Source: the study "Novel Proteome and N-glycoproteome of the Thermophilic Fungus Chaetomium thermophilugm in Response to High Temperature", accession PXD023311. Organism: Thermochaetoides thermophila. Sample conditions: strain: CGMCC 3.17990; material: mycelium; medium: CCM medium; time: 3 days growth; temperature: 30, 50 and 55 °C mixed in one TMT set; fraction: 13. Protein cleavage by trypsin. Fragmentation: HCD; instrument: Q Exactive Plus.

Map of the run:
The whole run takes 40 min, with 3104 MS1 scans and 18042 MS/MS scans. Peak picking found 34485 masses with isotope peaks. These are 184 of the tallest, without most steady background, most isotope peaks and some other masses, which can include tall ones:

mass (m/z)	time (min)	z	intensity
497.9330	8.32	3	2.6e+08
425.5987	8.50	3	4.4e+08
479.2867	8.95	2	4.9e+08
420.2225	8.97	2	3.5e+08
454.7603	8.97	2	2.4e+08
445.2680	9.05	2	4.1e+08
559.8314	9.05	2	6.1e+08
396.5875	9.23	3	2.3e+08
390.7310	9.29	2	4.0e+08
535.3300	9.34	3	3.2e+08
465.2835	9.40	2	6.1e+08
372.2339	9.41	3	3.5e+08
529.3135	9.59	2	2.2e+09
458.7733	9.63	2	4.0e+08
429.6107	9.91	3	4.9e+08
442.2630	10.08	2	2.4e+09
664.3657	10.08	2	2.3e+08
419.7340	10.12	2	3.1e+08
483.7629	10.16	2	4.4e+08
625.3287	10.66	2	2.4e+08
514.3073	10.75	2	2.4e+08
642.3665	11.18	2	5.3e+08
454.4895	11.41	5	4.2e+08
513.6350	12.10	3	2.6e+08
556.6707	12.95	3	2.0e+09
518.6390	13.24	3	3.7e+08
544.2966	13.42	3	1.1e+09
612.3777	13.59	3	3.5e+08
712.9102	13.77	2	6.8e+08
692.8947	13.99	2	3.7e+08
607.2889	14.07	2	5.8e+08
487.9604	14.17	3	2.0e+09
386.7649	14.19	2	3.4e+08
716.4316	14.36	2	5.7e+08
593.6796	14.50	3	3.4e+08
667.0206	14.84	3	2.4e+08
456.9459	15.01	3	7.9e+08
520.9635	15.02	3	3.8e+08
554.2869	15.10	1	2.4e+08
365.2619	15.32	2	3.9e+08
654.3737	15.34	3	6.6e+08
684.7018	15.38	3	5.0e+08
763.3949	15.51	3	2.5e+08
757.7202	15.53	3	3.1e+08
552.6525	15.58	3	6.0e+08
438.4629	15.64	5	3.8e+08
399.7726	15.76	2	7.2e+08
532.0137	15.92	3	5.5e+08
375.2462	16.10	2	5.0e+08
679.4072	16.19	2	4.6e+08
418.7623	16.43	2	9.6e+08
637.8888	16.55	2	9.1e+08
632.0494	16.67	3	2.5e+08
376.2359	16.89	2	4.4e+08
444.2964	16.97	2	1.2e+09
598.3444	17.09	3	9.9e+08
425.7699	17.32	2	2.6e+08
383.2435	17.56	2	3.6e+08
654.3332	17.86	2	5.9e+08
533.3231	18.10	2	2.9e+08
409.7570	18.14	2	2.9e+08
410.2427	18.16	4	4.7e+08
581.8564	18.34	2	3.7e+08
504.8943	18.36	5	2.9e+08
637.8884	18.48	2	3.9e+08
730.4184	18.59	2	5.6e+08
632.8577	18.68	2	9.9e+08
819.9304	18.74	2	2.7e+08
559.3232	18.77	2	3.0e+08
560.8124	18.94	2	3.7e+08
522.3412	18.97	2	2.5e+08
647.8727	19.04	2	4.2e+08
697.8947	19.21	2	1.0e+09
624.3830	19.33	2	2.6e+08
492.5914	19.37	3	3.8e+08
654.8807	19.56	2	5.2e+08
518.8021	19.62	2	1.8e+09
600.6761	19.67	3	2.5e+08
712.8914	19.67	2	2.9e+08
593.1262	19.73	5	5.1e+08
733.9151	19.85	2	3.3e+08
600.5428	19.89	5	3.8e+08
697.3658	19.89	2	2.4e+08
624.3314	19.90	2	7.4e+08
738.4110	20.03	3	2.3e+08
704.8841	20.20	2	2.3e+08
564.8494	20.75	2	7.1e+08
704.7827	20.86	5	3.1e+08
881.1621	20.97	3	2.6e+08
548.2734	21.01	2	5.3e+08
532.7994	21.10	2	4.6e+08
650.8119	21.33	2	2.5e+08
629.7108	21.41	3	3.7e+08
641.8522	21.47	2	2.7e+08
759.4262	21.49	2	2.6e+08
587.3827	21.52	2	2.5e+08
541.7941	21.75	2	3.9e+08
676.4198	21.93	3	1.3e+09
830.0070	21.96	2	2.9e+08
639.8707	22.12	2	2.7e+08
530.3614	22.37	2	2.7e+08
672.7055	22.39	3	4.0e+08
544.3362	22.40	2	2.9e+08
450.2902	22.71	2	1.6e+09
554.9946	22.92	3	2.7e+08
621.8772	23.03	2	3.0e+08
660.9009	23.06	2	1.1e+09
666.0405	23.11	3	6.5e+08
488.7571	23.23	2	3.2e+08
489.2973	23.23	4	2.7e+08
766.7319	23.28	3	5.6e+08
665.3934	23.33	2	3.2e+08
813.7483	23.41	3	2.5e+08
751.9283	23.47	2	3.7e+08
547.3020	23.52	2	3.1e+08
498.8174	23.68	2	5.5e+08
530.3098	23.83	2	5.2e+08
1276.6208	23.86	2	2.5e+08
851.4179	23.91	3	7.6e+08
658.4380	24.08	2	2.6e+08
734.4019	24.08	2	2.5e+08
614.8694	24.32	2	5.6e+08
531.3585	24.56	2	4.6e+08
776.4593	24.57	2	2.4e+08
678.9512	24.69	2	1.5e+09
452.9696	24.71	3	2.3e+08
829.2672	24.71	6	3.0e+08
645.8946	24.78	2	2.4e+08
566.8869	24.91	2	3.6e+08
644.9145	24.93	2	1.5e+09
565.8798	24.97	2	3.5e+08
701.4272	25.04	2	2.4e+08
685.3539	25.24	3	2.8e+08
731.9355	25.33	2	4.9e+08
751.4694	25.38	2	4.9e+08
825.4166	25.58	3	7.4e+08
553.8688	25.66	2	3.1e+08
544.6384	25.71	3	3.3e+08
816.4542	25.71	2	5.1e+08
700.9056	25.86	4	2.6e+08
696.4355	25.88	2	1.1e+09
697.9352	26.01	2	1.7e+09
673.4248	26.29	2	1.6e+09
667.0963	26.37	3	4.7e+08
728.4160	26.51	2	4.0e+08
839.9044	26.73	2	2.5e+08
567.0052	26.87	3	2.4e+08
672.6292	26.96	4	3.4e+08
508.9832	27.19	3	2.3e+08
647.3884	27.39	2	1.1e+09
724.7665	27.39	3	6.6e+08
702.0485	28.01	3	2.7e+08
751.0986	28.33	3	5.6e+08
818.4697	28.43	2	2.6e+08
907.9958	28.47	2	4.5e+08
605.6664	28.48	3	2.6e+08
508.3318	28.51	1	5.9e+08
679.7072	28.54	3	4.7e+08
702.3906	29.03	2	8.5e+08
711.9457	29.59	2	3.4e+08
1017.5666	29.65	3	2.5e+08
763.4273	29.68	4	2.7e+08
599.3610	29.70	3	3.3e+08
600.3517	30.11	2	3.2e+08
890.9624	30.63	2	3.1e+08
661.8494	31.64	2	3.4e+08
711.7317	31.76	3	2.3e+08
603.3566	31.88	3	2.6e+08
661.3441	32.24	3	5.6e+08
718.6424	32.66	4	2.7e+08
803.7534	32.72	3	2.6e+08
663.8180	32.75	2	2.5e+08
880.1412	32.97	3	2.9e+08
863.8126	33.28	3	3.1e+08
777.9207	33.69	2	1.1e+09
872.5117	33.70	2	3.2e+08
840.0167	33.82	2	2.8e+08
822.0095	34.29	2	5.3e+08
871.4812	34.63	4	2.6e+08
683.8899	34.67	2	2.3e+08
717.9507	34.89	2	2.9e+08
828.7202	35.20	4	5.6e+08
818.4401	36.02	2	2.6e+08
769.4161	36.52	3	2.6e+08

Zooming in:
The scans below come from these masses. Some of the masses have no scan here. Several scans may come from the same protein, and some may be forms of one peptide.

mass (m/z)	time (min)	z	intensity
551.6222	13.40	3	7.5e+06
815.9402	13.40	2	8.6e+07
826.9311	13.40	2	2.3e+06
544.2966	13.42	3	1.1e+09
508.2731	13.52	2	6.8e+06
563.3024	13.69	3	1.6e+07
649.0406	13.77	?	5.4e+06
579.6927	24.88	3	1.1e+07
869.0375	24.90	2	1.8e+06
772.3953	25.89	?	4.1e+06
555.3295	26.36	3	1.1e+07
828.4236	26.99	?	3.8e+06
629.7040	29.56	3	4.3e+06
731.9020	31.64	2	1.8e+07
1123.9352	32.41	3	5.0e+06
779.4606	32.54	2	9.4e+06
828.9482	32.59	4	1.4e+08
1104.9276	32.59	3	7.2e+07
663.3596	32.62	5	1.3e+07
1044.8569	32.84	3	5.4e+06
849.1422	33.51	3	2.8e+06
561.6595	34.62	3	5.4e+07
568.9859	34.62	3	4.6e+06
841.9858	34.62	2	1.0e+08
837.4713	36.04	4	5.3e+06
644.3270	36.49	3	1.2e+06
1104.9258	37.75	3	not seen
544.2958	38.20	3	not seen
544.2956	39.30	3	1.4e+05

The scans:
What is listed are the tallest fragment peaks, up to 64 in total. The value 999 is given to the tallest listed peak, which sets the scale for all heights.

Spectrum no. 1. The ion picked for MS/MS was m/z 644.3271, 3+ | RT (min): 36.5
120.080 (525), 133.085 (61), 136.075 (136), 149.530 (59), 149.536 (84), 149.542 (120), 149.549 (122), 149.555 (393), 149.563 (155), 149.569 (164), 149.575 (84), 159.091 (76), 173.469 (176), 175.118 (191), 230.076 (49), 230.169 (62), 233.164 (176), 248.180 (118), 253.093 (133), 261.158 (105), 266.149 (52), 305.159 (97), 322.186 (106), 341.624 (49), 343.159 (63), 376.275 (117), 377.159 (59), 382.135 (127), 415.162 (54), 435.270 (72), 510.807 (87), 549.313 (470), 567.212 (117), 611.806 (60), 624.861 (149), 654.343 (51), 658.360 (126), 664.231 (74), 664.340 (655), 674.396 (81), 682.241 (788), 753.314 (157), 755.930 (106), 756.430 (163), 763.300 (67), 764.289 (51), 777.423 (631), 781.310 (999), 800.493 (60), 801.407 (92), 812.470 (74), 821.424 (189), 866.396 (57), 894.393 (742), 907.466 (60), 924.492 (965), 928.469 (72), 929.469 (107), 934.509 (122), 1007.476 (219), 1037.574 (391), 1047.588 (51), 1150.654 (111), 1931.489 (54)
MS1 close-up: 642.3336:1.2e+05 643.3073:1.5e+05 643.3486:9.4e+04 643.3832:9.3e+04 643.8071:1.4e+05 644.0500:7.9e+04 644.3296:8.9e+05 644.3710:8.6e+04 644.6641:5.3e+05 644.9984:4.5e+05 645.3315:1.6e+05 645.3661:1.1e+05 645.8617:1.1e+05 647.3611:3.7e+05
Ranked matches:
  DHEGQDVLLFIDNIFR (firm)
Interpreted peaks: b7+ = 781.310, y7+ = 924.492, b6+ = 682.241, b8+ = 894.393, y5+ = 664.340, y6+ = 777.423, Imm-F = 120.080, y4+ = 549.313, y8+ = 1037.574, b9+ = 1007.476, y1+ = 175.118, int LF-CO = 233.164, a7+ = 753.314, b2+ = 253.093, b3+ = 382.135, b5+ = 567.212, y9+ = 1150.654, y2+ = 322.186, int LF = 261.158, y2-NH3+ = 305.159, b6-H2O+ = 664.231, y3+ = 435.270, b7-H2O+ = 763.300, int QDV = 343.159, y7-NH3+ = 907.466, a8+ = 866.396, b7-NH3+ = 764.289, int DN = 230.076, b6++ = 341.624

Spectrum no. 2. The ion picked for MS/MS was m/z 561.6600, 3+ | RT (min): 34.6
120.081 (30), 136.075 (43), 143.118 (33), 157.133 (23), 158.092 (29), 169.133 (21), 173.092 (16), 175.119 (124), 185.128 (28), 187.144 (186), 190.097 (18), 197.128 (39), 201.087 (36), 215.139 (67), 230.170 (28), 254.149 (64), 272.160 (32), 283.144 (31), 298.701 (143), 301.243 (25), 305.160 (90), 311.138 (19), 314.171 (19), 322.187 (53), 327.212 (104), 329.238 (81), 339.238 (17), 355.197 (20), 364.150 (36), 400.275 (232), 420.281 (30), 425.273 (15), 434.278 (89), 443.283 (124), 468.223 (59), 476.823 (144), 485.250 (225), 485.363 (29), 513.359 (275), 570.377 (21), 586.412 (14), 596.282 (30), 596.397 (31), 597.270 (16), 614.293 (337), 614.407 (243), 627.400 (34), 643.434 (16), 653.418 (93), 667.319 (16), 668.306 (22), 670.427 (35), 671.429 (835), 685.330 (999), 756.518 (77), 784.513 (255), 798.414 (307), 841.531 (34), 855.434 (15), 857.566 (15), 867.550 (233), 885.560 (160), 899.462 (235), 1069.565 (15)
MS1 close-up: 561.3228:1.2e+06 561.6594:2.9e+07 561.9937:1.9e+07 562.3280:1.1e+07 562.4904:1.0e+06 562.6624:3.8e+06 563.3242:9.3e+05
Ranked matches:
  (+229.16)-VALTGLTIAEYFR (firm)
Interpreted peaks: y5+ = 685.330, b5+ = 671.429, y4+ = 614.293, y6+ = 798.414, b3+ = 513.359, b6+ = 784.513, b4+ = 614.407, y7+ = 899.462, b7-H2O+ = 867.550, b2+ = 400.275, y3+ = 485.250, int LT-CO = 187.144, b7+ = 885.560, y1+ = 175.119, b5-H2O+ = 653.418, y2-NH3+ = 305.160, b1+ = 329.238, a6+ = 756.518, int LT = 215.139, int LTG-H2O = 254.149, y3-NH3+ = 468.223, y2+ = 322.187, Imm-Y = 136.075, int LT-H2O = 197.128, int AEY = 364.150, int AE = 201.087, int LTG = 272.160, b4-H2O+ = 596.397, int YF-CO = 283.144, Imm-F = 120.081, y4-H2O+ = 596.282, y1-NH3+ = 158.092, a3+ = 485.363, tag ion = 230.170, int AL = 185.128, a1+ = 301.243, int AL-CO = 157.133, y5-NH3+ = 668.306, int YF = 311.138, int IAE = 314.171, y4-NH3+ = 597.270, y5-H2O+ = 667.319, int AE-CO = 173.092, a5+ = 643.434, y9+ = 1069.565, a7+ = 857.566, a4+ = 586.412

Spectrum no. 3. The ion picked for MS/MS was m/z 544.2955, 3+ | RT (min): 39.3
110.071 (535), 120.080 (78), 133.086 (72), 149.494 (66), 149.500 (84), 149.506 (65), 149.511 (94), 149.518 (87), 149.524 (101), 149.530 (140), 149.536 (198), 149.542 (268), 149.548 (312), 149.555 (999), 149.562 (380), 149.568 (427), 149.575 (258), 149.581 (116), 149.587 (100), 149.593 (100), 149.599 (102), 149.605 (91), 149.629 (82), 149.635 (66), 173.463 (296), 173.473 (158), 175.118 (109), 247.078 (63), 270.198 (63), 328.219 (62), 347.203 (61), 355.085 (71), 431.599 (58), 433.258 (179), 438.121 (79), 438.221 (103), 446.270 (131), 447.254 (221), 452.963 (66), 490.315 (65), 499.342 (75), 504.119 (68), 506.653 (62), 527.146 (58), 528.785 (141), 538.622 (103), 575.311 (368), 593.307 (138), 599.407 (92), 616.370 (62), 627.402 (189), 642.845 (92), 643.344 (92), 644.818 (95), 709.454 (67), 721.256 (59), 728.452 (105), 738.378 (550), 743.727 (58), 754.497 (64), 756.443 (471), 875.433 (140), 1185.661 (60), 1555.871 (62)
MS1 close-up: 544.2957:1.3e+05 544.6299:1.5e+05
Ranked matches:
  (+229.16)-IVGQEHYEVATR (firm)
Interpreted peaks: y6+ = 738.378, Imm-H = 110.071, b5+ = 756.443, y5+ = 575.311, b6++ = 447.254, b4+ = 627.402, b7++ = 528.785, y7+ = 875.433, b8++ = 593.307, y4+ = 446.270, y1+ = 175.118, a5+ = 728.452, parent-NH3+++ = 538.622, y7++ = 438.221, y11++ = 644.818, a4+ = 599.407, b9++ isotope = 643.344, b9++ = 642.845, b3+ = 499.342, y3+ = 347.203

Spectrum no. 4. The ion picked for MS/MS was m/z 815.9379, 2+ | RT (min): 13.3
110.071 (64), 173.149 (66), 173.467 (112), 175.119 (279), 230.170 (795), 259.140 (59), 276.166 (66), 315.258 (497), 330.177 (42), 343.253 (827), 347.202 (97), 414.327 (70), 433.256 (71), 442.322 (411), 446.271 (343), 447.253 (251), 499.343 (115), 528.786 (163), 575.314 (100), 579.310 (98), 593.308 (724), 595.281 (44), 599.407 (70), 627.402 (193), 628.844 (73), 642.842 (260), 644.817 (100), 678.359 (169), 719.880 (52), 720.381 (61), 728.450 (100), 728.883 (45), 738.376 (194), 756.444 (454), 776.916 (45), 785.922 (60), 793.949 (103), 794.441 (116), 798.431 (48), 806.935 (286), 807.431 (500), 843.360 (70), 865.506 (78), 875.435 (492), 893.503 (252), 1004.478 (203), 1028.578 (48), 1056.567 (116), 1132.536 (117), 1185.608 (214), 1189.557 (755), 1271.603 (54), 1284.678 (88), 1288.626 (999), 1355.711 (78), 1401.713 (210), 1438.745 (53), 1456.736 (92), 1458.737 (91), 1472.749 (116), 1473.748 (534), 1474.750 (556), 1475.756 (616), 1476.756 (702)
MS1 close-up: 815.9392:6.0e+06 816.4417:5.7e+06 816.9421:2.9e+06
The same neutral mass as scan 3, at another charge, but 26 min earlier. Recurring here: that scan's b9++, y1+, y3+, y4+, y5+, y6+, y7+ and y11++.
Ranked matches:
  (+229.16)-IVGQEHYEVATR (firm)
Interpreted peaks: y11+ = 1288.626, b1+ = 343.253, tag ion = 230.170, y10+ = 1189.557, b8++ = 593.308, parent-NH3++ = 807.431, a1+ = 315.258, y7+ = 875.435, b5+ = 756.444, b2+ = 442.322, y4+ = 446.271, parent-H2O++ = 806.935, y1+ = 175.119, b9++ = 642.842, b6+ = 893.503, b6++ = 447.253, b8+ = 1185.608, y8+ = 1004.478, y6+ = 738.376, b4+ = 627.402, b10++ = 678.359, b7++ = 528.786, y9+ = 1132.536, b7+ = 1056.567, b3+ = 499.343, y11++ = 644.817, y5+ = 575.314, a5+ = 728.450, y3+ = 347.202, b9+ = 1284.678, b10+ = 1355.711, a6+ = 865.506, a2+ = 414.327, a4+ = 599.407, y2+ = 276.166, Imm-H = 110.071, b11-H2O++ isotope = 720.381, y2-NH3+ = 259.140, y11-NH3+ = 1271.603, b11-H2O+ = 1438.745, b11-H2O++ = 719.880, b11++ = 728.883, y10++ = 595.281, y3-NH3+ = 330.177

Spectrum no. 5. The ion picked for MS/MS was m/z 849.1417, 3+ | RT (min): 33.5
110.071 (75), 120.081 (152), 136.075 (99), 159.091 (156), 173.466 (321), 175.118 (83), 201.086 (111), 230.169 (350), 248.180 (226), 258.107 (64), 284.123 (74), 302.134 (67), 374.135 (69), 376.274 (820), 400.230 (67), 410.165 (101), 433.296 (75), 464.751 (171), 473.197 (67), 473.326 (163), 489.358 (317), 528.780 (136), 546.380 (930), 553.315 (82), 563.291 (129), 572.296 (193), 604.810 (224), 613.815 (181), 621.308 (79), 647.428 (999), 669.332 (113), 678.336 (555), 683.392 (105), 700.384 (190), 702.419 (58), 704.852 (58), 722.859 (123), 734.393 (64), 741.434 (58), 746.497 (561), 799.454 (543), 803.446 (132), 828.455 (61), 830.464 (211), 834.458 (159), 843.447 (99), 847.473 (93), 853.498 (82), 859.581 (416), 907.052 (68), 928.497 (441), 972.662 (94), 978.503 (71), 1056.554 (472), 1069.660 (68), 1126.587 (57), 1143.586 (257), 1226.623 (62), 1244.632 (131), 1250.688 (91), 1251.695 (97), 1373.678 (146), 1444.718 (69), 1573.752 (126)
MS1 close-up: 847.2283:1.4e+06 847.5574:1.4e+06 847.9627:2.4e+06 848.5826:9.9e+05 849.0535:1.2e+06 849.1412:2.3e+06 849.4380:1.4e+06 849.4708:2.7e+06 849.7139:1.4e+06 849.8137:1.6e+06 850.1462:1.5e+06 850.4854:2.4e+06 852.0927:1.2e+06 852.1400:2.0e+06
Ranked matches:
  (+229.16)-PPEFVEQSTEAEILVTGIK(+229.16) (firm)
Interpreted peaks: y4+ = 647.428, y3+ = 546.380, y1+ = 376.274, y5+ = 746.497, b5+ = 799.454, b7+ = 1056.554, b6+ = 928.497, y6+ = 859.581, tag ion = 230.169, y2+ = 489.358, b8+ = 1143.586, b4+ = 700.384, Imm-F = 120.081, b10+ = 1373.678, b9+ = 1244.632, b12+ = 1573.752, int EA = 201.086, y7+ = 972.662, b3+ = 553.315, int TEA-H2O = 284.123, b11+ = 1444.718, int TEA = 302.134, int EQ = 258.107, b9-H2O+ = 1226.623

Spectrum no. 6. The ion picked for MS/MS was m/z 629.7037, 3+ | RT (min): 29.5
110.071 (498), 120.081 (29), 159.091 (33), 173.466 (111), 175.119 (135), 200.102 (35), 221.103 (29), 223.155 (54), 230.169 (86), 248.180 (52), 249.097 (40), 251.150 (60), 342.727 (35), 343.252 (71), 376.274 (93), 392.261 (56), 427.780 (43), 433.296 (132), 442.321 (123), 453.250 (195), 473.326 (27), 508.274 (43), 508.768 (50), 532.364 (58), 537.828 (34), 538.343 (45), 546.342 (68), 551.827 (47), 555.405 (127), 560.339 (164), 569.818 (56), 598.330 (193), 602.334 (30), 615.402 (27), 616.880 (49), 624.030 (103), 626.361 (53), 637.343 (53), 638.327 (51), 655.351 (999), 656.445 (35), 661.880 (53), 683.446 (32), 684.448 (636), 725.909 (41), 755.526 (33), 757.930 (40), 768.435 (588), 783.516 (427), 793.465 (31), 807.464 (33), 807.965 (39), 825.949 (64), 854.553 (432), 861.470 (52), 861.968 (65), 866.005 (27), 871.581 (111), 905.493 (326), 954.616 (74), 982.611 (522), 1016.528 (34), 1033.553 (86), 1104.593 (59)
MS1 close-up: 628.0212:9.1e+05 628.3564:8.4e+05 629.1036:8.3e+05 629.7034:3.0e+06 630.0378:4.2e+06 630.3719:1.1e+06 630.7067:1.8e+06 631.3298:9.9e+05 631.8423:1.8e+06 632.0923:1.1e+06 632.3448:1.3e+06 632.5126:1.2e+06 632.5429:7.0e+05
Ranked matches:
  (+229.16)-LVLEVAQHLGE(-18.01)NVVR (good)
Interpreted peaks: y6+ = 655.351, b4+ = 684.448, y7+ = 768.435, b7+ = 982.611, Imm-H = 110.071, b6+ = 854.553, b5+ = 783.516, y8+ = 905.493, y8++ = 453.250, y5+ = 598.330, b8++ = 560.339, y1+ = 175.119, b3+ = 555.405, b2+ = 442.321, parent-NH3+++ = 624.030, y9+ = 1033.553, tag ion = 230.169, a7+ = 954.616, b1+ = 343.252, int HL = 251.150, y10+ = 1104.593, int HL-CO = 223.155, y6-H2O+ = 637.343, y6-NH3+ = 638.327, y9-NH3++ = 508.768, b9++ = 616.880, b8-NH3++ = 551.827, y9-H2O++ = 508.274, b12++ = 757.930, b13++ isotope = 807.965, int AQ = 200.102, y9-NH3+ = 1016.528, a5+ = 755.526, b13++ = 807.464, y11++ = 602.334

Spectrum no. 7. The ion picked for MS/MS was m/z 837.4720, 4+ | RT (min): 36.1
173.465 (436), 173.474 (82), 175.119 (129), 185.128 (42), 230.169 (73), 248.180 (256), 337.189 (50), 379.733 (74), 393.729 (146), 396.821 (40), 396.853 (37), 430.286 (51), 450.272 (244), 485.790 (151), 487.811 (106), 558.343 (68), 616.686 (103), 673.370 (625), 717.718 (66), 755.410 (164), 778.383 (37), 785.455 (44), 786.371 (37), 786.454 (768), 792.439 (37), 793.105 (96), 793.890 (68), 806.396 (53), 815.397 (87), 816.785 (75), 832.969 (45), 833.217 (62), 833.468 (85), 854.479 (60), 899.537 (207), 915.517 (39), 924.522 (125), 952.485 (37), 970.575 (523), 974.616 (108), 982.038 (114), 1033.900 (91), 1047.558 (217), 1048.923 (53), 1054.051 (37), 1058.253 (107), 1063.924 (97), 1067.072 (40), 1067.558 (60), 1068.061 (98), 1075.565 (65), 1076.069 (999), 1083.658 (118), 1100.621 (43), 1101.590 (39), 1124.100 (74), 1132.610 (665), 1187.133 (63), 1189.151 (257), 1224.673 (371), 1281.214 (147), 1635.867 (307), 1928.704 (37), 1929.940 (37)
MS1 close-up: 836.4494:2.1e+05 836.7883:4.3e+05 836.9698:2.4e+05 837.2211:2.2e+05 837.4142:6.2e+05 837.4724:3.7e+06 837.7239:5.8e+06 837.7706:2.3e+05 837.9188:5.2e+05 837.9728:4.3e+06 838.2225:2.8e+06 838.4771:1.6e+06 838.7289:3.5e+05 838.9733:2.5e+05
Ranked matches:
  (+229.16)-SLQDIIAILGMDELSEADK(+229.16)LTVERAR as its M+2 isotope (good)
Interpreted peaks: b5+ = 786.454, b4+ = 673.370, b7+ = 970.575, b6+ = 899.537, y1+ = 175.119, b8+ = 1083.658, b24+++ = 1033.900, tag ion = 230.169, b3+ = 558.343, b2+ = 430.286

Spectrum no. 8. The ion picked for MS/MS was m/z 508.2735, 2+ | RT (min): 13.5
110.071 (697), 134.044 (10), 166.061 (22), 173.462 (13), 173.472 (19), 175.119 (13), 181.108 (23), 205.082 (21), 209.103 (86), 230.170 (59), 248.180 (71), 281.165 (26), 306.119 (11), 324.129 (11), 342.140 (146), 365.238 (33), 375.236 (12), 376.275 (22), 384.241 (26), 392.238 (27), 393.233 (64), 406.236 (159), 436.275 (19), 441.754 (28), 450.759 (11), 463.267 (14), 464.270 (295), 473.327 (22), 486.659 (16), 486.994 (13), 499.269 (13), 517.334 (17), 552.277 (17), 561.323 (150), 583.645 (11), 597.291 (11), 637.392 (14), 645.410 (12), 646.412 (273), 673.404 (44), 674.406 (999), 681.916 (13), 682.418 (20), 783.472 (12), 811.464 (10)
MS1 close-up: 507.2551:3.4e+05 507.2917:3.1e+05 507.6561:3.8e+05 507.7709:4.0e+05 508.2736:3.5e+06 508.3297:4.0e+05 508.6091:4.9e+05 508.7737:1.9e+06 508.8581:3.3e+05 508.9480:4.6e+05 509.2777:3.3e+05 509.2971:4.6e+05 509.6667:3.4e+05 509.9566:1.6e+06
Ranked matches:
  (+229.16)-YAPIHAD (firm)
Interpreted peaks: b4+ = 674.406, Imm-H = 110.071, b2+ = 464.270, a4+ = 646.412, b5++ = 406.236, b3+ = 561.323, y3+ = 342.140, int HA = 209.103, b1+ = 393.233, tag ion = 230.170, a1+ = 365.238, b6++ = 441.754, int HA-CO = 181.108, y2+ = 205.082, a2+ = 436.275, y5+ = 552.277, parent-H2O++ = 499.269, a5+ = 783.472, y3-H2O+ = 324.129, y1+ = 134.044, b5+ = 811.464

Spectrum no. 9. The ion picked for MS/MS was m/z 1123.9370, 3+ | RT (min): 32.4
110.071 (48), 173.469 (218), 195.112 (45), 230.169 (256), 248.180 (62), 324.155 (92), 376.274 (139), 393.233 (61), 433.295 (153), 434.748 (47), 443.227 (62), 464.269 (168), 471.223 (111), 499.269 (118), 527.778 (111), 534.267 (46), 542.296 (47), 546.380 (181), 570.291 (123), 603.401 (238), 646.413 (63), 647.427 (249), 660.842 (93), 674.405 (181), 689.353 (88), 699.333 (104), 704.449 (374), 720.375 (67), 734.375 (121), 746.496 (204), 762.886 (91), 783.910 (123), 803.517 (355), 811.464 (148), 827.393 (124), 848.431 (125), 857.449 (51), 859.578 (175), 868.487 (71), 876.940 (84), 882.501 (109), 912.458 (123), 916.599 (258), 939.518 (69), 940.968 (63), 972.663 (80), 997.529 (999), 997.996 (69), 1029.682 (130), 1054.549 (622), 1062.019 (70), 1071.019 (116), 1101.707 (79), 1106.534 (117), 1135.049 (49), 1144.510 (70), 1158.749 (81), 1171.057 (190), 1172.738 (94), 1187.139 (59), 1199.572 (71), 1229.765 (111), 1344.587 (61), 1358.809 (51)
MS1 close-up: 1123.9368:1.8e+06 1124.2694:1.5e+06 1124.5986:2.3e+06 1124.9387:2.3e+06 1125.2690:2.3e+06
Ranked matches:
  (+229.16)-YAPIHADPPEFVEQSTE(+57.02)AEILVTGIK(+229.16) (speculative)
  (+229.16)-YAPIHADPPEFVEQSTEAE(+57.02)ILVTGIK(+229.16) (speculative)
Interpreted peaks under the best match: b7+ = 997.529, tag ion = 230.169, y4+ = 647.427, y5+ = 746.496, y3+ = 546.380, b4+ = 674.405, y6+ = 859.578, b2+ = 464.269, b5+ = 811.464, y1+ = 376.274, b13++ = 848.431, b14++ = 912.458, int PPEFV = 570.291, b12++ = 783.910, b11++ = 734.375, b7++ = 499.269, int PPEF = 471.223, b6+ = 882.501, int PPEFVE = 699.333, y9+ = 1172.738, b10++ = 660.842, int PPE = 324.155, y7+ = 972.663, y8+ = 1101.707, b19++ = 1199.572, a4+ = 646.413, b1+ = 393.233, y19++ = 1187.139, y10+ = 1358.809, b18++ = 1135.049, Imm-H = 110.071, int PIHAD = 534.267, int PP = 195.112

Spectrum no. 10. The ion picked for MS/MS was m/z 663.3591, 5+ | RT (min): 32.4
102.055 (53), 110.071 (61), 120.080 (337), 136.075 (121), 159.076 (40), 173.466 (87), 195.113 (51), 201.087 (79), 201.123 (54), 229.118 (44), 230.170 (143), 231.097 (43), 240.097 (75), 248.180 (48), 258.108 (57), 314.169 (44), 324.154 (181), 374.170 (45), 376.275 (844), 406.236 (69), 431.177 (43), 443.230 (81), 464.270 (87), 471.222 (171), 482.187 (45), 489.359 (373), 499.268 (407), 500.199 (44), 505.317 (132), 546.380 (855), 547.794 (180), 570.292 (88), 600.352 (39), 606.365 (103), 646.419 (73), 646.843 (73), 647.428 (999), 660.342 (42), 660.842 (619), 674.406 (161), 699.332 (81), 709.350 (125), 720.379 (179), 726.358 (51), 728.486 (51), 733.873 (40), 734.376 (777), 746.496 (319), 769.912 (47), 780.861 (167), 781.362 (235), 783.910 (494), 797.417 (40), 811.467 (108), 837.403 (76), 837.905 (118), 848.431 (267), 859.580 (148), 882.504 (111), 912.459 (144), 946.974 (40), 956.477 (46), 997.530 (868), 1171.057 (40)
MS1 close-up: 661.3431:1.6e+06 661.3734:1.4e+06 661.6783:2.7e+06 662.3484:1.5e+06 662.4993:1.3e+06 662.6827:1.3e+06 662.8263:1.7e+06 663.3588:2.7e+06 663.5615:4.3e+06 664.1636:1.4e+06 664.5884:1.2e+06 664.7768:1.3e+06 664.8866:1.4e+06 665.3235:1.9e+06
Compared with scan 5, the neutral mass is about 767.36 Da heavier. Shared peaks include scan 5's y1+, y2+, y3+, y4+, y5+ and y6+.
Ranked matches:
  (+229.16)-YAPIHADPPEFVEQSTEAEILVTGIK(+229.16) (firm)
Interpreted peaks: y4+ = 647.428, b7+ = 997.530, y3+ = 546.380, y1+ = 376.275, b11++ = 734.376, b10++ = 660.842, b12++ = 783.910, b7++ = 499.268, y2+ = 489.359, Imm-F = 120.080, y5+ = 746.496, b13++ = 848.431, int PPE = 324.154, b8++ = 547.794, int PPEF = 471.222, b4+ = 674.406, y6+ = 859.580, b14++ = 912.459, tag ion = 230.170, Imm-Y = 136.075, b6+ = 882.504, b5+ = 811.467, int PPEFV = 570.292, b2+ = 464.270, int PPEFVE = 699.332, int EA = 201.087, int EQ-H2O = 240.097, b5++ = 406.236, Imm-H = 110.071, int EQ = 258.108, int VT = 201.123, Imm-E = 102.055, int PP = 195.113, y5-H2O+ = 728.486, int PEF = 374.170, int AEI = 314.169, int VE = 229.118, int TEAE = 431.177, int TE = 231.097, int TG = 159.076, b19++ = 1171.057, b15-H2O++ = 946.974

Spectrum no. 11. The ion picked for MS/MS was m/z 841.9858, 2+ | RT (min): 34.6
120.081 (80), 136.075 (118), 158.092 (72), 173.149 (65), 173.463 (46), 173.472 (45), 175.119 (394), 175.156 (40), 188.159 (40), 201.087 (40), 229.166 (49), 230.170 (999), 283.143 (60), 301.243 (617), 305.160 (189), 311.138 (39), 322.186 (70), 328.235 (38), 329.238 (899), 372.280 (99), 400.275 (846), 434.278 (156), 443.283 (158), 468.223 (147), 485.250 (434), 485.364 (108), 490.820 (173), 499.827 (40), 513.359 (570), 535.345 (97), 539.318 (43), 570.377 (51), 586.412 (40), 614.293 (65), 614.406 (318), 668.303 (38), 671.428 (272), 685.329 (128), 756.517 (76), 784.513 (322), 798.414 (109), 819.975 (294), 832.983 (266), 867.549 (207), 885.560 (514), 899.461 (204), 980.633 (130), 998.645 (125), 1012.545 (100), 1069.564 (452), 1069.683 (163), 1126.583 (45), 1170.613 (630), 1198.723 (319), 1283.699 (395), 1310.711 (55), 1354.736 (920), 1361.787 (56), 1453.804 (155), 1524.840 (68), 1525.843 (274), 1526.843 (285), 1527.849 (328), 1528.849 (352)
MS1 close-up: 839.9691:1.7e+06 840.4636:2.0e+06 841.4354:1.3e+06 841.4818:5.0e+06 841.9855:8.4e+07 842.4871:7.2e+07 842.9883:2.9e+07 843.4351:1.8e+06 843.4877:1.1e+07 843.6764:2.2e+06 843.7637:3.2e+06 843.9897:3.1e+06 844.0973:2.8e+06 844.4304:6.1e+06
The same neutral mass as scan 2, in a different charge state and at about the same time. The peaks in common include that scan's y1+, y2+, y3+, y4+, y5+, y6+, y7+ and y9+.
Ranked matches:
  (+229.16)-VALTGLTIAEYFR (firm)
Interpreted peaks: tag ion = 230.170, y12+ = 1354.736, b1+ = 329.238, b2+ = 400.275, y10+ = 1170.613, a1+ = 301.243, b3+ = 513.359, b7+ = 885.560, y9+ = 1069.564, y3+ = 485.250, y11+ = 1283.699, y1+ = 175.119, b6+ = 784.513, b10+ = 1198.723, b4+ = 614.406, b5+ = 671.428, parent-H2O++ = 832.983, b7-H2O+ = 867.549, y7+ = 899.461, y2-NH3+ = 305.160, b9+ = 1069.683, y3-NH3+ = 468.223, b8-H2O+ = 980.633, y5+ = 685.329, b8+ = 998.645, Imm-Y = 136.075, y6+ = 798.414, a3+ = 485.364, y8+ = 1012.545, a2+ = 372.280, Imm-F = 120.081, a6+ = 756.517, y1-NH3+ = 158.092, y2+ = 322.186, y4+ = 614.293, int YF-CO = 283.143, b11+ = 1361.787, int AE = 201.087, a4+ = 586.412, int YF = 311.138, y5-NH3+ = 668.303

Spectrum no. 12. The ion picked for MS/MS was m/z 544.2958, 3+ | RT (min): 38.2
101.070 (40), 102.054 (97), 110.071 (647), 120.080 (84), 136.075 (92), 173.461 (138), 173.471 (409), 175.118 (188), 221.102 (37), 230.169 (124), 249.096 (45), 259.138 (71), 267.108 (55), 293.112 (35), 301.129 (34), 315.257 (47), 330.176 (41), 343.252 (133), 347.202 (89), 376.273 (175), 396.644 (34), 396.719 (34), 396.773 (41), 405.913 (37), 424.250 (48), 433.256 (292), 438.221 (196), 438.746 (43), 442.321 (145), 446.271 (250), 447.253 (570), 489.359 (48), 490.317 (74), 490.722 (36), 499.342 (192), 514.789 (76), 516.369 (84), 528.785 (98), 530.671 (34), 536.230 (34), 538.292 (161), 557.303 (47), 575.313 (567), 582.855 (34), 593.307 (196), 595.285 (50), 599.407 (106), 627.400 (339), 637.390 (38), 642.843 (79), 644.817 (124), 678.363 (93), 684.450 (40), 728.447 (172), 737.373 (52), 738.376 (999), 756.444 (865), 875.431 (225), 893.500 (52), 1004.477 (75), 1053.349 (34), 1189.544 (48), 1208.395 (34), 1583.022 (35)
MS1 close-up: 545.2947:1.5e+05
Same precursor as scan 3. Shared peaks include that scan's y1+, y3+, y4+, y5+, y6+, y7+, y7++ and y11++.
Ranked matches:
  (+229.16)-IVGQEHYEVATR (firm)
Interpreted peaks: y6+ = 738.376, b5+ = 756.444, Imm-H = 110.071, b6++ = 447.253, y5+ = 575.313, b4+ = 627.400, y4+ = 446.271, y7+ = 875.431, y7++ = 438.221, b8++ = 593.307, b3+ = 499.342, y1+ = 175.118, a5+ = 728.447, parent-H2O+++ = 538.292, b2+ = 442.321, b1+ = 343.252, y11++ = 644.817, tag ion = 230.169, a4+ = 599.407, b7++ = 528.785, Imm-E = 102.054, b10++ = 678.363, Imm-Y = 136.075, y3+ = 347.202, b9++ = 642.843, y8+ = 1004.477, y2-NH3+ = 259.138, int EH = 267.108, b6+ = 893.500, y10++ = 595.285, y10+ = 1189.544, y5-H2O+ = 557.303, a1+ = 315.257, int EH-H2O = 249.096, y3-NH3+ = 330.176, Imm-Q = 101.070, int YE = 293.112, int HY = 301.129

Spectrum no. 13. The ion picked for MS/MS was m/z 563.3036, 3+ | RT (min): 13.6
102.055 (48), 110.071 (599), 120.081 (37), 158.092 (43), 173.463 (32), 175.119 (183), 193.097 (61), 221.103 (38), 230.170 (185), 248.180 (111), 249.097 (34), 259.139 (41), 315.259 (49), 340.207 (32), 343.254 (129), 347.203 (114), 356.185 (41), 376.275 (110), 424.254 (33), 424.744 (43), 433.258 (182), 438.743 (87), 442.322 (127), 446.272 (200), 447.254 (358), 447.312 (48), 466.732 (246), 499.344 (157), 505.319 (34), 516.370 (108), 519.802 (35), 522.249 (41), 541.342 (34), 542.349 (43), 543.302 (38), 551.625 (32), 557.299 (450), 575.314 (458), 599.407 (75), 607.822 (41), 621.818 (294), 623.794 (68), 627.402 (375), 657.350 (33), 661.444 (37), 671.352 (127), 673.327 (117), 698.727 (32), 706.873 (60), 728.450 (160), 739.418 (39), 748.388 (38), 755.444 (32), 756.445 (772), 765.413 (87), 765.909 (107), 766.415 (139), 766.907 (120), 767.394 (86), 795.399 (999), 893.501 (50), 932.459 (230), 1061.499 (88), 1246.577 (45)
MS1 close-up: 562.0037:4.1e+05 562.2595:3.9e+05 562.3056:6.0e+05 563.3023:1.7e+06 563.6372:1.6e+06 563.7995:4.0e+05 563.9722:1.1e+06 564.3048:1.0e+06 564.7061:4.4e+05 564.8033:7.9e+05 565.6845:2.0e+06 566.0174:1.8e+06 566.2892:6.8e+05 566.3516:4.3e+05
Ranked matches: unknown

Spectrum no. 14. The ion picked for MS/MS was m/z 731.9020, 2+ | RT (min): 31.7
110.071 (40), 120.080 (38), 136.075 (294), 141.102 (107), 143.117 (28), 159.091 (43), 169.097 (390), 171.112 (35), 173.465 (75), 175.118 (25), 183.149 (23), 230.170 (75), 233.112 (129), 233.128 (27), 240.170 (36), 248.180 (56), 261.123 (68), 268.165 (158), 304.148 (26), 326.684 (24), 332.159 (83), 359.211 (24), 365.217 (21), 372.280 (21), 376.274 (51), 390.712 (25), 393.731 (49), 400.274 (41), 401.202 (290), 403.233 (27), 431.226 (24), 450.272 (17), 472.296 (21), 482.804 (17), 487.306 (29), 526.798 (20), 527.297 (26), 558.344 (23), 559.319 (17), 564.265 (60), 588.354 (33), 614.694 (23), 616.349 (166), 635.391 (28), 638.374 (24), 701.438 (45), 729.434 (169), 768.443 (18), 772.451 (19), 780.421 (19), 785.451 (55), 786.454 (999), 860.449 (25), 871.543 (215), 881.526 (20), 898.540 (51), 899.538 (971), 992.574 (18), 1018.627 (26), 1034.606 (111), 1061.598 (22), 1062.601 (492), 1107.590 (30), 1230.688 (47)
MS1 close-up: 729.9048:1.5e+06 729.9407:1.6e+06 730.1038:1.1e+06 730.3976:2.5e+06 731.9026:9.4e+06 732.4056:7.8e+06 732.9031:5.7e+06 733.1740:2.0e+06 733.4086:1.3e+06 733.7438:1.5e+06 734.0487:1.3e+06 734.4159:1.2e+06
Ranked matches:
  (+229.16)-GISELGIYPAVD (firm)
Interpreted peaks: b6+ = 786.454, b7+ = 899.538, b8+ = 1062.601, int PA = 169.097, Imm-Y = 136.075, y4+ = 401.202, a7+ = 871.543, b5+ = 729.434, b4+ = 616.349, int PAV = 268.165, y2+ = 233.112, a8+ = 1034.606, int PA-CO = 141.102, int YPA = 332.159, tag ion = 230.170, int YP = 261.123, y5+ = 564.265, b10+ = 1230.688, a5+ = 701.438, b2+ = 400.274, int LG = 171.112, a4+ = 588.354, b3+ = 487.306, int LG-CO = 143.117, int YP-CO = 233.128, y3+ = 304.148, int GIYP = 431.226, a2+ = 372.280, b7-H2O+ = 881.526, b6-H2O+ = 768.443

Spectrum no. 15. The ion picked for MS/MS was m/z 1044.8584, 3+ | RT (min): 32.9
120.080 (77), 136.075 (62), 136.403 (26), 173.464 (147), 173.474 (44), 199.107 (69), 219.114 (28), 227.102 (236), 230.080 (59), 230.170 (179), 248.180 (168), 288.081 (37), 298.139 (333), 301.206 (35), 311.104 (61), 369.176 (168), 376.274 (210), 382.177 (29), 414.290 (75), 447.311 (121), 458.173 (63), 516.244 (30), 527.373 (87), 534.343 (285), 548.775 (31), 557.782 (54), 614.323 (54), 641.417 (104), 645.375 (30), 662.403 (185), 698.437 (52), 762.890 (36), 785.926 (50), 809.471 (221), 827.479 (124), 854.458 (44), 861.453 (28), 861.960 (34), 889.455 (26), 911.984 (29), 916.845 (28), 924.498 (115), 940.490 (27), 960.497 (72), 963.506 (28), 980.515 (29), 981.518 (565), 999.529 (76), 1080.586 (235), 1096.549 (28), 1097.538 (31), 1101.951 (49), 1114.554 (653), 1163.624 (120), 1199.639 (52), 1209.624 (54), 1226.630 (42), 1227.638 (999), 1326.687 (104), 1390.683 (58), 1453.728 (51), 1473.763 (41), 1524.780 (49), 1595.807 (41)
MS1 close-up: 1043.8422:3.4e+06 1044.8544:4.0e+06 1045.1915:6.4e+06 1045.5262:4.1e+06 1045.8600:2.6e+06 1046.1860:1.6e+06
Ranked matches:
  (+229.16)-AILNGEGDDLPEAAFYM(+15.99)VGDFQSAK(+229.16) (tentative)
  (+229.16)-AILNGEGDDLPEAAFM(+15.99)YVGDFQSAK(+229.16) (tentative)
Interpreted peaks under the best match: b10+ = 1227.638, b9+ = 1114.554, y7+ = 981.518, int PEA = 298.139, y3+ = 534.343, int PE = 227.102, y8+ = 1080.586, y5+ = 809.471, y1+ = 376.274, y4+ = 662.403, tag ion = 230.170, int PEAA = 369.176, b6+ = 827.479, y2+ = 447.311, y9-CH4SO+ = 1163.624, y6+ = 924.498, b4+ = 641.417, y10-CH4SO+ = 1326.687, b3+ = 527.373, Imm-F = 120.080, b8+ = 999.529, b2+ = 414.290, int PE-CO = 199.107, int FYM(+15.99) = 458.173, Imm-Y = 136.075, int YM(+15.99) = 311.104, y10+ = 1390.683, b10-H2O+ = 1209.624, b5+ = 698.437, a10+ = 1199.639, b12+ = 1453.728, b13+ = 1524.780, b14+ = 1595.807, y11-CH4SO+ = 1473.763, int GDD = 288.081, b1+ = 301.206, b9-NH3+ = 1097.538, y4-NH3+ = 645.375, int PEAAF = 516.244, int AFY = 382.177, b9-H2O+ = 1096.549, int AF = 219.114, y7-H2O+ = 963.506

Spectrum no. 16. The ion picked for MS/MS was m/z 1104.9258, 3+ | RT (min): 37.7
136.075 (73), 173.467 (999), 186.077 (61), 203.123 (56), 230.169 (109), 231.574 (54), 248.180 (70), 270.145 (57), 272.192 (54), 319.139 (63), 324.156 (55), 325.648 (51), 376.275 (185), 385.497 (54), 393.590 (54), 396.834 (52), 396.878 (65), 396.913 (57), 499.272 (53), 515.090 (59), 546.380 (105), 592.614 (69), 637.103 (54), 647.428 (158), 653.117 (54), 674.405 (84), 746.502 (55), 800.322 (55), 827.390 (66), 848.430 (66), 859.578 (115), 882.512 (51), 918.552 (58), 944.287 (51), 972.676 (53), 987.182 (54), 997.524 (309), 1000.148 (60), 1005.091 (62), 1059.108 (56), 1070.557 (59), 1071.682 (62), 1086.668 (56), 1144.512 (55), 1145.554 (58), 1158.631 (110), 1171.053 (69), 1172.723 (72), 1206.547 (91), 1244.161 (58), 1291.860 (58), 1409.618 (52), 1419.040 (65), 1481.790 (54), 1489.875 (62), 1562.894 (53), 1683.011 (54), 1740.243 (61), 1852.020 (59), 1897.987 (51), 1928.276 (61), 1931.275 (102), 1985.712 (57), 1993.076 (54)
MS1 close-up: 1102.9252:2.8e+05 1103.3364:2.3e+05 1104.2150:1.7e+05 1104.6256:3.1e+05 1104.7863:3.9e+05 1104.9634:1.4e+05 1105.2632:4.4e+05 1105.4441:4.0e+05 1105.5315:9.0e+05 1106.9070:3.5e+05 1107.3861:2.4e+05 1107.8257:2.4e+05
Same neutral mass as scan 10, at another charge, but 5 min later. Shared peaks include scan 10's b7++, b13++, b19++, y1+, y3+, y4+, y5+ and y6+.
Ranked matches:
  (+229.16)-YAPIHADPPEFVEQSTEAEILVTGIK(+229.16) (firm)
Interpreted peaks: b7+ = 997.524, y1+ = 376.275, y4+ = 647.428, y6+ = 859.578, y19++ = 1158.631, tag ion = 230.169, y3+ = 546.380, b4+ = 674.405, Imm-Y = 136.075, y9+ = 1172.723, b19++ = 1171.053, b13++ = 848.430, y12+ = 1489.875, int PPE = 324.156, y5+ = 746.502, y16+ = 1993.076, y7+ = 972.676, b7++ = 499.272, b6+ = 882.512

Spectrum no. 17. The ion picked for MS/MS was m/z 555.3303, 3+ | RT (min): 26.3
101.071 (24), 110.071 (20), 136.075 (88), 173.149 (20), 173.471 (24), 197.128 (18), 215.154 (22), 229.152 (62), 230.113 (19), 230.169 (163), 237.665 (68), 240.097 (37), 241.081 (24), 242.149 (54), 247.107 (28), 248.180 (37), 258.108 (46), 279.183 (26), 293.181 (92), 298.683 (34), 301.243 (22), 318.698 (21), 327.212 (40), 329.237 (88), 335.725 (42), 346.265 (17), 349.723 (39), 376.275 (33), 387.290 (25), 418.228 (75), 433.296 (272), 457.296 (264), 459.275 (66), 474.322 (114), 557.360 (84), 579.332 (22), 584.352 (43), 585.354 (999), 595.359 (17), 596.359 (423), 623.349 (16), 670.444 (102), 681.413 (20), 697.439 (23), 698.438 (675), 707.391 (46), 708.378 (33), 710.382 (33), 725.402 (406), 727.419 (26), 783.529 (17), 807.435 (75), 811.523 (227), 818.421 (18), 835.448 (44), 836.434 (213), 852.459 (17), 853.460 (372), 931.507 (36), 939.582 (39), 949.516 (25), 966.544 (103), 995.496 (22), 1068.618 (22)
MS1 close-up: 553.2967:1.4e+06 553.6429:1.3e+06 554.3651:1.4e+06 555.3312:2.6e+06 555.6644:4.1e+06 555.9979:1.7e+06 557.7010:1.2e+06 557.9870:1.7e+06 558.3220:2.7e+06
Ranked matches: not identified

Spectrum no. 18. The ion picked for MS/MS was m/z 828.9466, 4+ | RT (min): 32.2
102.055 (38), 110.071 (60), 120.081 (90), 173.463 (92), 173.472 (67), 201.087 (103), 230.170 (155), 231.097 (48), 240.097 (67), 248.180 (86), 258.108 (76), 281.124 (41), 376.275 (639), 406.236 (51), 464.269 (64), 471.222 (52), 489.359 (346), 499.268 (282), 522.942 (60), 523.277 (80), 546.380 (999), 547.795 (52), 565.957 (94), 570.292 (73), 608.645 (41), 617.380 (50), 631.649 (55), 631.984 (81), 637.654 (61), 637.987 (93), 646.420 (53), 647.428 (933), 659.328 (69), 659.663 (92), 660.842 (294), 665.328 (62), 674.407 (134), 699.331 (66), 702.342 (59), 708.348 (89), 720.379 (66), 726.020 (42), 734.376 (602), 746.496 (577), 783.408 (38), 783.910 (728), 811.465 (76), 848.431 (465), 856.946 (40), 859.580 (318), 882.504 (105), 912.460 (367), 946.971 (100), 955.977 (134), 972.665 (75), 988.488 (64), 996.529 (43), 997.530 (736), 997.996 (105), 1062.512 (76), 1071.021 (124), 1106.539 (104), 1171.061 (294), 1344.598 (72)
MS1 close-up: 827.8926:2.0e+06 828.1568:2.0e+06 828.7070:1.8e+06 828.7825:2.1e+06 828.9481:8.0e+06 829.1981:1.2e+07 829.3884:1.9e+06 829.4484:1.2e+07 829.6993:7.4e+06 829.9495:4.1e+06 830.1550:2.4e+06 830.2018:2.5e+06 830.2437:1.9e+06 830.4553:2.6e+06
The same neutral mass as scan 16, at another charge, but 6 min earlier. The peaks in common include that scan's b13++, b19++, y1+, y3+, y4+, y5+, y6+ and y7+.
Ranked matches:
  (+229.16)-YAPIHADPPEFVEQSTEAEILVTGIK(+229.16) (firm)
Interpreted peaks: y3+ = 546.380, y4+ = 647.428, b7+ = 997.530, b12++ = 783.910, y1+ = 376.275, b11++ = 734.376, y5+ = 746.496, b13++ = 848.431, b14++ = 912.460, y2+ = 489.359, y6+ = 859.580, b10++ = 660.842, b19++ = 1171.061, b7++ = 499.268, tag ion = 230.170, b15++ = 955.977, b4+ = 674.407, b17++ = 1071.021, b16-NH3++ = 997.996, b6+ = 882.504, b18++ = 1106.539, int EA = 201.087, b15-H2O++ = 946.971, Imm-F = 120.081, int EQ = 258.108, b17-NH3++ = 1062.512, b5+ = 811.465, y7+ = 972.665, int PPEFV = 570.292, int EQ-H2O = 240.097, int PPEFVE = 699.331, b2+ = 464.269, Imm-H = 110.071, int PPEF = 471.222, b8++ = 547.795, b5++ = 406.236, int TE = 231.097, Imm-E = 102.055

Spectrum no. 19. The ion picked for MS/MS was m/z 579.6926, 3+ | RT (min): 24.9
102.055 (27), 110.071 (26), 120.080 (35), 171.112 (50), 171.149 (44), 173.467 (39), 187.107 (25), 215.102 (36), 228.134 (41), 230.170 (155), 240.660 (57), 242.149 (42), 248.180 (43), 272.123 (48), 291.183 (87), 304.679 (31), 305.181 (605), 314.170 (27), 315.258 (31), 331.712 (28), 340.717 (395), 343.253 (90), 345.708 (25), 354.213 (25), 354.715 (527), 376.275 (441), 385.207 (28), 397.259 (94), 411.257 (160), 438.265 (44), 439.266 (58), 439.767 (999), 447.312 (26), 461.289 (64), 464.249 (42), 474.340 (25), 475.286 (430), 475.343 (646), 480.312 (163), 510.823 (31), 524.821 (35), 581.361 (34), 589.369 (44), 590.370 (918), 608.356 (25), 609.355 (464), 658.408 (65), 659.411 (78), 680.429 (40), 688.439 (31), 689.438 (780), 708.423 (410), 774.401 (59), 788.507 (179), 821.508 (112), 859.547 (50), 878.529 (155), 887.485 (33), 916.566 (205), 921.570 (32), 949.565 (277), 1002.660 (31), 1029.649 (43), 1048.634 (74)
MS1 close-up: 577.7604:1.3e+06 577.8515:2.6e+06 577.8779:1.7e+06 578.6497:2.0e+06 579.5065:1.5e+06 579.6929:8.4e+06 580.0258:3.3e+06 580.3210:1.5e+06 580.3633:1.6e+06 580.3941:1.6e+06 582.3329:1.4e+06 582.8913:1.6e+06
Ranked matches:
  (+229.16)-IHQ(+0.98)VIGAVVDVK(+229.16) (firm)
Interpreted peaks: b6++ = 439.767, y3+ = 590.370, y4+ = 689.438, y2+ = 475.343, b3++ = 305.181, b4++ = 354.715, b3+ = 609.355, y1+ = 376.275, b7++ = 475.286, b4+ = 708.423, b7+ = 949.565, y7+ = 916.566, y5+ = 788.507, b2+ = 480.312, b5++ = 411.257, tag ion = 230.170, b6+ = 878.529, b5+ = 821.508, b1+ = 343.253, b8+ = 1048.634, b2++ = 240.660, y6+ = 859.547, int IG = 171.112, y8+ = 1029.649, int IGA = 242.149, int GAV = 228.134, a4+ = 680.429, int VD = 215.102, b8++ = 524.821, a3+ = 581.361, a7+ = 921.570, a1+ = 315.258, int AVVD = 385.207, int VVD = 314.170, Imm-H = 110.071, b4-H2O++ = 345.708, int VD-CO = 187.107

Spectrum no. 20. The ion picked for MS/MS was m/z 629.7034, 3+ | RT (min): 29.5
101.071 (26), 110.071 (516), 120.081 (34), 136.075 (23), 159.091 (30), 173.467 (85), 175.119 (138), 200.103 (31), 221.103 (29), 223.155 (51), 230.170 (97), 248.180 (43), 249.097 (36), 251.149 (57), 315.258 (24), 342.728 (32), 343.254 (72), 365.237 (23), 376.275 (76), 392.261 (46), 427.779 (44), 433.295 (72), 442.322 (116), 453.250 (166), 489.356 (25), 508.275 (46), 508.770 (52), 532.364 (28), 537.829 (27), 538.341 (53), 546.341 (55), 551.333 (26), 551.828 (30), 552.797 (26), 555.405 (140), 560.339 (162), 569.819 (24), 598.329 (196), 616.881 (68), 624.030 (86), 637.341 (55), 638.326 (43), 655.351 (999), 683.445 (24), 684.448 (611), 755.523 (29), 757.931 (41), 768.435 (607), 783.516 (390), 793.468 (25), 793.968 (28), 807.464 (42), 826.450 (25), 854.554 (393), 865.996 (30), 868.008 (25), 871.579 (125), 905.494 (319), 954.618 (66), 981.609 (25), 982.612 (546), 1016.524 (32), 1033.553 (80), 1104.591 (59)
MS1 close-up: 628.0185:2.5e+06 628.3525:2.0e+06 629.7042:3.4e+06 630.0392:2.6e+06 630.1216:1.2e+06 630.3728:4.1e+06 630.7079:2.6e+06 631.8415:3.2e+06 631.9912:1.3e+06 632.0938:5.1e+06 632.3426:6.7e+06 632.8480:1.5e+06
The same precursor as scan 6 and at about the same time. Recurring here: scan 6's y1+, y5+, y6+, y7+, y8+, y8++, y9+ and y10+.
Ranked matches:
  (+229.16)-LVLEVAQHLGE(-18.01)NVVR (good)
Interpreted peaks: y6+ = 655.351, b4+ = 684.448, y7+ = 768.435, b7+ = 982.612, Imm-H = 110.071, b6+ = 854.554, b5+ = 783.516, y8+ = 905.494, y5+ = 598.329, y8++ = 453.250, b8++ = 560.339, b3+ = 555.405, y1+ = 175.119, b2+ = 442.322, tag ion = 230.170, parent-NH3+++ = 624.030, y9+ = 1033.553, b1+ = 343.254, b9++ = 616.881, a7+ = 954.618, y10+ = 1104.591, int HL = 251.149, y6-H2O+ = 637.341, y9-NH3++ = 508.770, int HL-CO = 223.155, y9-H2O++ = 508.275, y6-NH3+ = 638.326, b13++ = 807.464, b12++ = 757.931, y9-NH3+ = 1016.524, int AQ = 200.103, b8-NH3++ = 551.828, a5+ = 755.523, y10++ = 552.797, b8-H2O++ = 551.333, Imm-Q = 101.071, a1+ = 315.258

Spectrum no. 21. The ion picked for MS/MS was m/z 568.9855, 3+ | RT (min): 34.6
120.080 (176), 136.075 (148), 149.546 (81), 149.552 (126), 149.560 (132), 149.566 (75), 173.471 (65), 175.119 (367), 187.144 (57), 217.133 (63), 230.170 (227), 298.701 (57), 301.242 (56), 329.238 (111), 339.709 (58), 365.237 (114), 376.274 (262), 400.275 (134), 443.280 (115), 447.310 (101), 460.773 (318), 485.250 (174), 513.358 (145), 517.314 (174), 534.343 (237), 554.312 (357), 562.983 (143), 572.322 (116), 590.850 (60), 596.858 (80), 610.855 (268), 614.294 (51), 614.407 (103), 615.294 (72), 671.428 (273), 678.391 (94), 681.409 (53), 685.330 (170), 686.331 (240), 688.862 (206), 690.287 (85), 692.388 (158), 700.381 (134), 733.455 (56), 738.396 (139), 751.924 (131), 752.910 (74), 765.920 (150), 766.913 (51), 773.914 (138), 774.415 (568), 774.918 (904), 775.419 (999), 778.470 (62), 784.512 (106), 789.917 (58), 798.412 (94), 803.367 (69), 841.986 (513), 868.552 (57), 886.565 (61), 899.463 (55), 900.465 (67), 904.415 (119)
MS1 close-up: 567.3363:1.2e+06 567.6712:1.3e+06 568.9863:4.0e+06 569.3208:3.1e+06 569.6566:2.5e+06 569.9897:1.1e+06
Ranked matches: no confident match

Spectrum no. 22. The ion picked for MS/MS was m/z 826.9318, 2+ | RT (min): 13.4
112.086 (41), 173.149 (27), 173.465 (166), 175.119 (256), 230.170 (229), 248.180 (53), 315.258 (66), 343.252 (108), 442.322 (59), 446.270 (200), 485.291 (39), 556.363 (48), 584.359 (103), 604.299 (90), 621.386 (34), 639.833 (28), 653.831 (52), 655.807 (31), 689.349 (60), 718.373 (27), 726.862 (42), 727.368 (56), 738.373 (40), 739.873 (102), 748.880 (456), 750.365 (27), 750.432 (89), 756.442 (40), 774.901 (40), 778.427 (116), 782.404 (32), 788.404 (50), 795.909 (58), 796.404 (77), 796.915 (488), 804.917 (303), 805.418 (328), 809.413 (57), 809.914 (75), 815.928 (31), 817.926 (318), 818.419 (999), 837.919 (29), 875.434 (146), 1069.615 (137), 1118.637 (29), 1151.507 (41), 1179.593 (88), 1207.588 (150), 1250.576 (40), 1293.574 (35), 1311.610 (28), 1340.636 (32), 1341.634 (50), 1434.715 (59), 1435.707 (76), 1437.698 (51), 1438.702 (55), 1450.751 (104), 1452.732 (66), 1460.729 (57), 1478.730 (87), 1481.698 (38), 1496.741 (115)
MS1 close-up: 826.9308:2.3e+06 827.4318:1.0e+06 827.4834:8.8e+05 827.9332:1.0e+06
Relative to scan 12, the neutral mass is about 21.98 Da heavier. The peaks in common include that scan's b1+, b2+, y1+, y4+, y6+ and y7+. Moved by the same mass, divided by the ion's charge: that scan's b5+ to 778.427, b8++ to 604.299, b9++ to 653.831, b10++ to 689.349, y11++ to 655.807.
Ranked matches:
  (+229.16)-IVGQEHYEVATR with a sodium ion in place of a proton (+21.982 Da); the site is not settled (good)
Interpreted peaks: parent-NH3++ = 818.419, parent-H2O++ = 817.926, y1+ = 175.119, tag ion = 230.170, y4+ = 446.270, b8+ = 1207.588, y7+ = 875.434, b5+ = 778.427, b1+ = 343.252, a11+ = 1450.751, b11++ = 739.873, b8++ = 604.299, a5+ = 750.432, a8+ = 1179.593, b11+ = 1478.730, a1+ = 315.258, b10++ = 689.349, b2+ = 442.322, b11-H2O+ = 1460.729, b9++ = 653.831, Imm-R-NH3 = 112.086, y6+ = 738.373, y11-NH3+ = 1293.574, y11++ = 655.807

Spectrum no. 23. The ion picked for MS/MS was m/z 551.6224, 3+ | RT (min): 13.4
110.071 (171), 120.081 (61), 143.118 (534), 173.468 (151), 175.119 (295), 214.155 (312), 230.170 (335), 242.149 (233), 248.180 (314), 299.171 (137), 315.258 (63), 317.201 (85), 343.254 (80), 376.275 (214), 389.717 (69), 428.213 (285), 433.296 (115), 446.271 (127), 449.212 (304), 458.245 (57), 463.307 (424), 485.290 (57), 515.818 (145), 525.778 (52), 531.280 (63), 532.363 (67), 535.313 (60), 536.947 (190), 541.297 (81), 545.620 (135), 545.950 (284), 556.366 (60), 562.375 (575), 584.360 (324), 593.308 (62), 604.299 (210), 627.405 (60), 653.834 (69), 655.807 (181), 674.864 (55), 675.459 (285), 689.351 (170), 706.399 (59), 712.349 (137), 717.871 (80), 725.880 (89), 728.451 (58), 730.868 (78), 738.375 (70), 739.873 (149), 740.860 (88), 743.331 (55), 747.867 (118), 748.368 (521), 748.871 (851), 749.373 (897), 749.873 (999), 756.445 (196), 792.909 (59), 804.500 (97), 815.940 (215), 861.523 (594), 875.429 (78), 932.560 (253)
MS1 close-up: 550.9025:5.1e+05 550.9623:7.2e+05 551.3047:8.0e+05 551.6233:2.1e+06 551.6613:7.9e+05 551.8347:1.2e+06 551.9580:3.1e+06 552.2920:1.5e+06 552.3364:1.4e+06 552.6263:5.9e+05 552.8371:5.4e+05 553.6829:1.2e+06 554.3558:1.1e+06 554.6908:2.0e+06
Same neutral mass as scan 22, at another charge and at about the same time. The peaks in common include that scan's b9++, b10++, b11++, y1+, y4+, y6+, y7+ and y11++.
Ranked matches:
  (+229.16)-IVGQEHYEVATR + a sodium ion in place of a proton (+21.982 Da) (site open) (good)
Interpreted peaks: tag ion = 230.170, y1+ = 175.119, parent-NH3+++ = 545.950, b8++ = 604.299, y11++ = 655.807, Imm-H = 110.071, b10++ = 689.351, b11++ = 739.873, parent-H2O+++ = 545.620, y4+ = 446.271, b1+ = 343.254, y7+ = 875.429, b11-H2O++ = 730.868, y6+ = 738.375, b9++ = 653.834, a1+ = 315.258, b4+ = 627.405, b6++ = 458.245

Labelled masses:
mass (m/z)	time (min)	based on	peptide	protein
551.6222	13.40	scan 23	(+229.16)-IVGQEHYEVATR with a sodium ion in place of a proton (+21.982 Da); the site is not settled	ATP synthase subunit beta (G0RYC9)
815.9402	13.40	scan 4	(+229.16)-IVGQEHYEVATR	ATP synthase subunit beta (G0RYC9)
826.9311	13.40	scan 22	(+229.16)-IVGQEHYEVATR with a sodium ion in place of a proton (+21.982 Da) (unlocalised)	ATP synthase subunit beta (G0RYC9)
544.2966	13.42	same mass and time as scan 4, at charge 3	(+229.16)-IVGQEHYEVATR	ATP synthase subunit beta (G0RYC9)
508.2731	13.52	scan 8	(+229.16)-YAPIHAD	ATP synthase subunit beta (G0RYC9)
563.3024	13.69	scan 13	unknown	-
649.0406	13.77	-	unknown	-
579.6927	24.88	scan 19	(+229.16)-IHQ(+0.98)VIGAVVDVK(+229.16)	ATP synthase subunit beta (G0RYC9)
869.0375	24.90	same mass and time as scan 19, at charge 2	(+229.16)-IHQ(+0.98)VIGAVVDVK(+229.16)	ATP synthase subunit beta (G0RYC9)
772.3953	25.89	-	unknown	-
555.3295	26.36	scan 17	unknown	-
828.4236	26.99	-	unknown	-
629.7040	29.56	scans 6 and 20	(+229.16)-LVLEVAQHLGE(-18.01)NVVR	ATP synthase subunit beta (G0RYC9)
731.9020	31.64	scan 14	(+229.16)-GISELGIYPAVD	ATP synthase subunit beta (G0RYC9)
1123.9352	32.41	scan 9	(+229.16)-YAPIHADPPEFVEQSTE(+57.02)AEILVTGIK(+229.16) (only a guess)	ATP synthase subunit beta (G0RYC9), if the peptide is right
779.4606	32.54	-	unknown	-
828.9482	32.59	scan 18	(+229.16)-YAPIHADPPEFVEQSTEAEILVTGIK(+229.16)	ATP synthase subunit beta (G0RYC9)
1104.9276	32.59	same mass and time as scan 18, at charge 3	(+229.16)-YAPIHADPPEFVEQSTEAEILVTGIK(+229.16)	ATP synthase subunit beta (G0RYC9)
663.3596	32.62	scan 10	(+229.16)-YAPIHADPPEFVEQSTEAEILVTGIK(+229.16)	ATP synthase subunit beta (G0RYC9)
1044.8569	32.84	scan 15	(+229.16)-AILNGEGDDLPEAAFYM(+15.99)VGDFQSAK(+229.16) (uncertain)	ATP synthase subunit beta (G0RYC9), if the peptide is right
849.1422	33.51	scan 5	(+229.16)-PPEFVEQSTEAEILVTGIK(+229.16)	ATP synthase subunit beta (G0RYC9)
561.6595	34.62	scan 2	(+229.16)-VALTGLTIAEYFR	ATP synthase subunit beta (G0RYC9)
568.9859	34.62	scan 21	unknown	-
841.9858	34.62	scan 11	(+229.16)-VALTGLTIAEYFR	ATP synthase subunit beta (G0RYC9)
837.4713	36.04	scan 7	(+229.16)-SLQDIIAILGMDELSEADK(+229.16)LTVERAR as its M+2 isotope	ATP synthase subunit beta (G0RYC9)
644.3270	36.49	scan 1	DHEGQDVLLFIDNIFR	ATP synthase subunit beta (G0RYC9)
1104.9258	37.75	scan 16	(+229.16)-YAPIHADPPEFVEQSTEAEILVTGIK(+229.16)	ATP synthase subunit beta (G0RYC9)
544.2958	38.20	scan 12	(+229.16)-IVGQEHYEVATR	ATP synthase subunit beta (G0RYC9)
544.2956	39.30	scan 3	(+229.16)-IVGQEHYEVATR	ATP synthase subunit beta (G0RYC9)

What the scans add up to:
- Scans 1, 2, 3, 4, 5, 6, 7, 8, 10, 11, 12, 14, 16, 18, 19, 20, 22 and 23: 10 peptides of ATP synthase subunit beta (CTHT_0006240, G0RYC9, Chaetomium thermophilum). These scans cover residues 55-66, 88-102, 156-181, 274-302, 380-391, 404-415 and 425-450 of its 524 residues. Scans 9 and 15 may belong here too.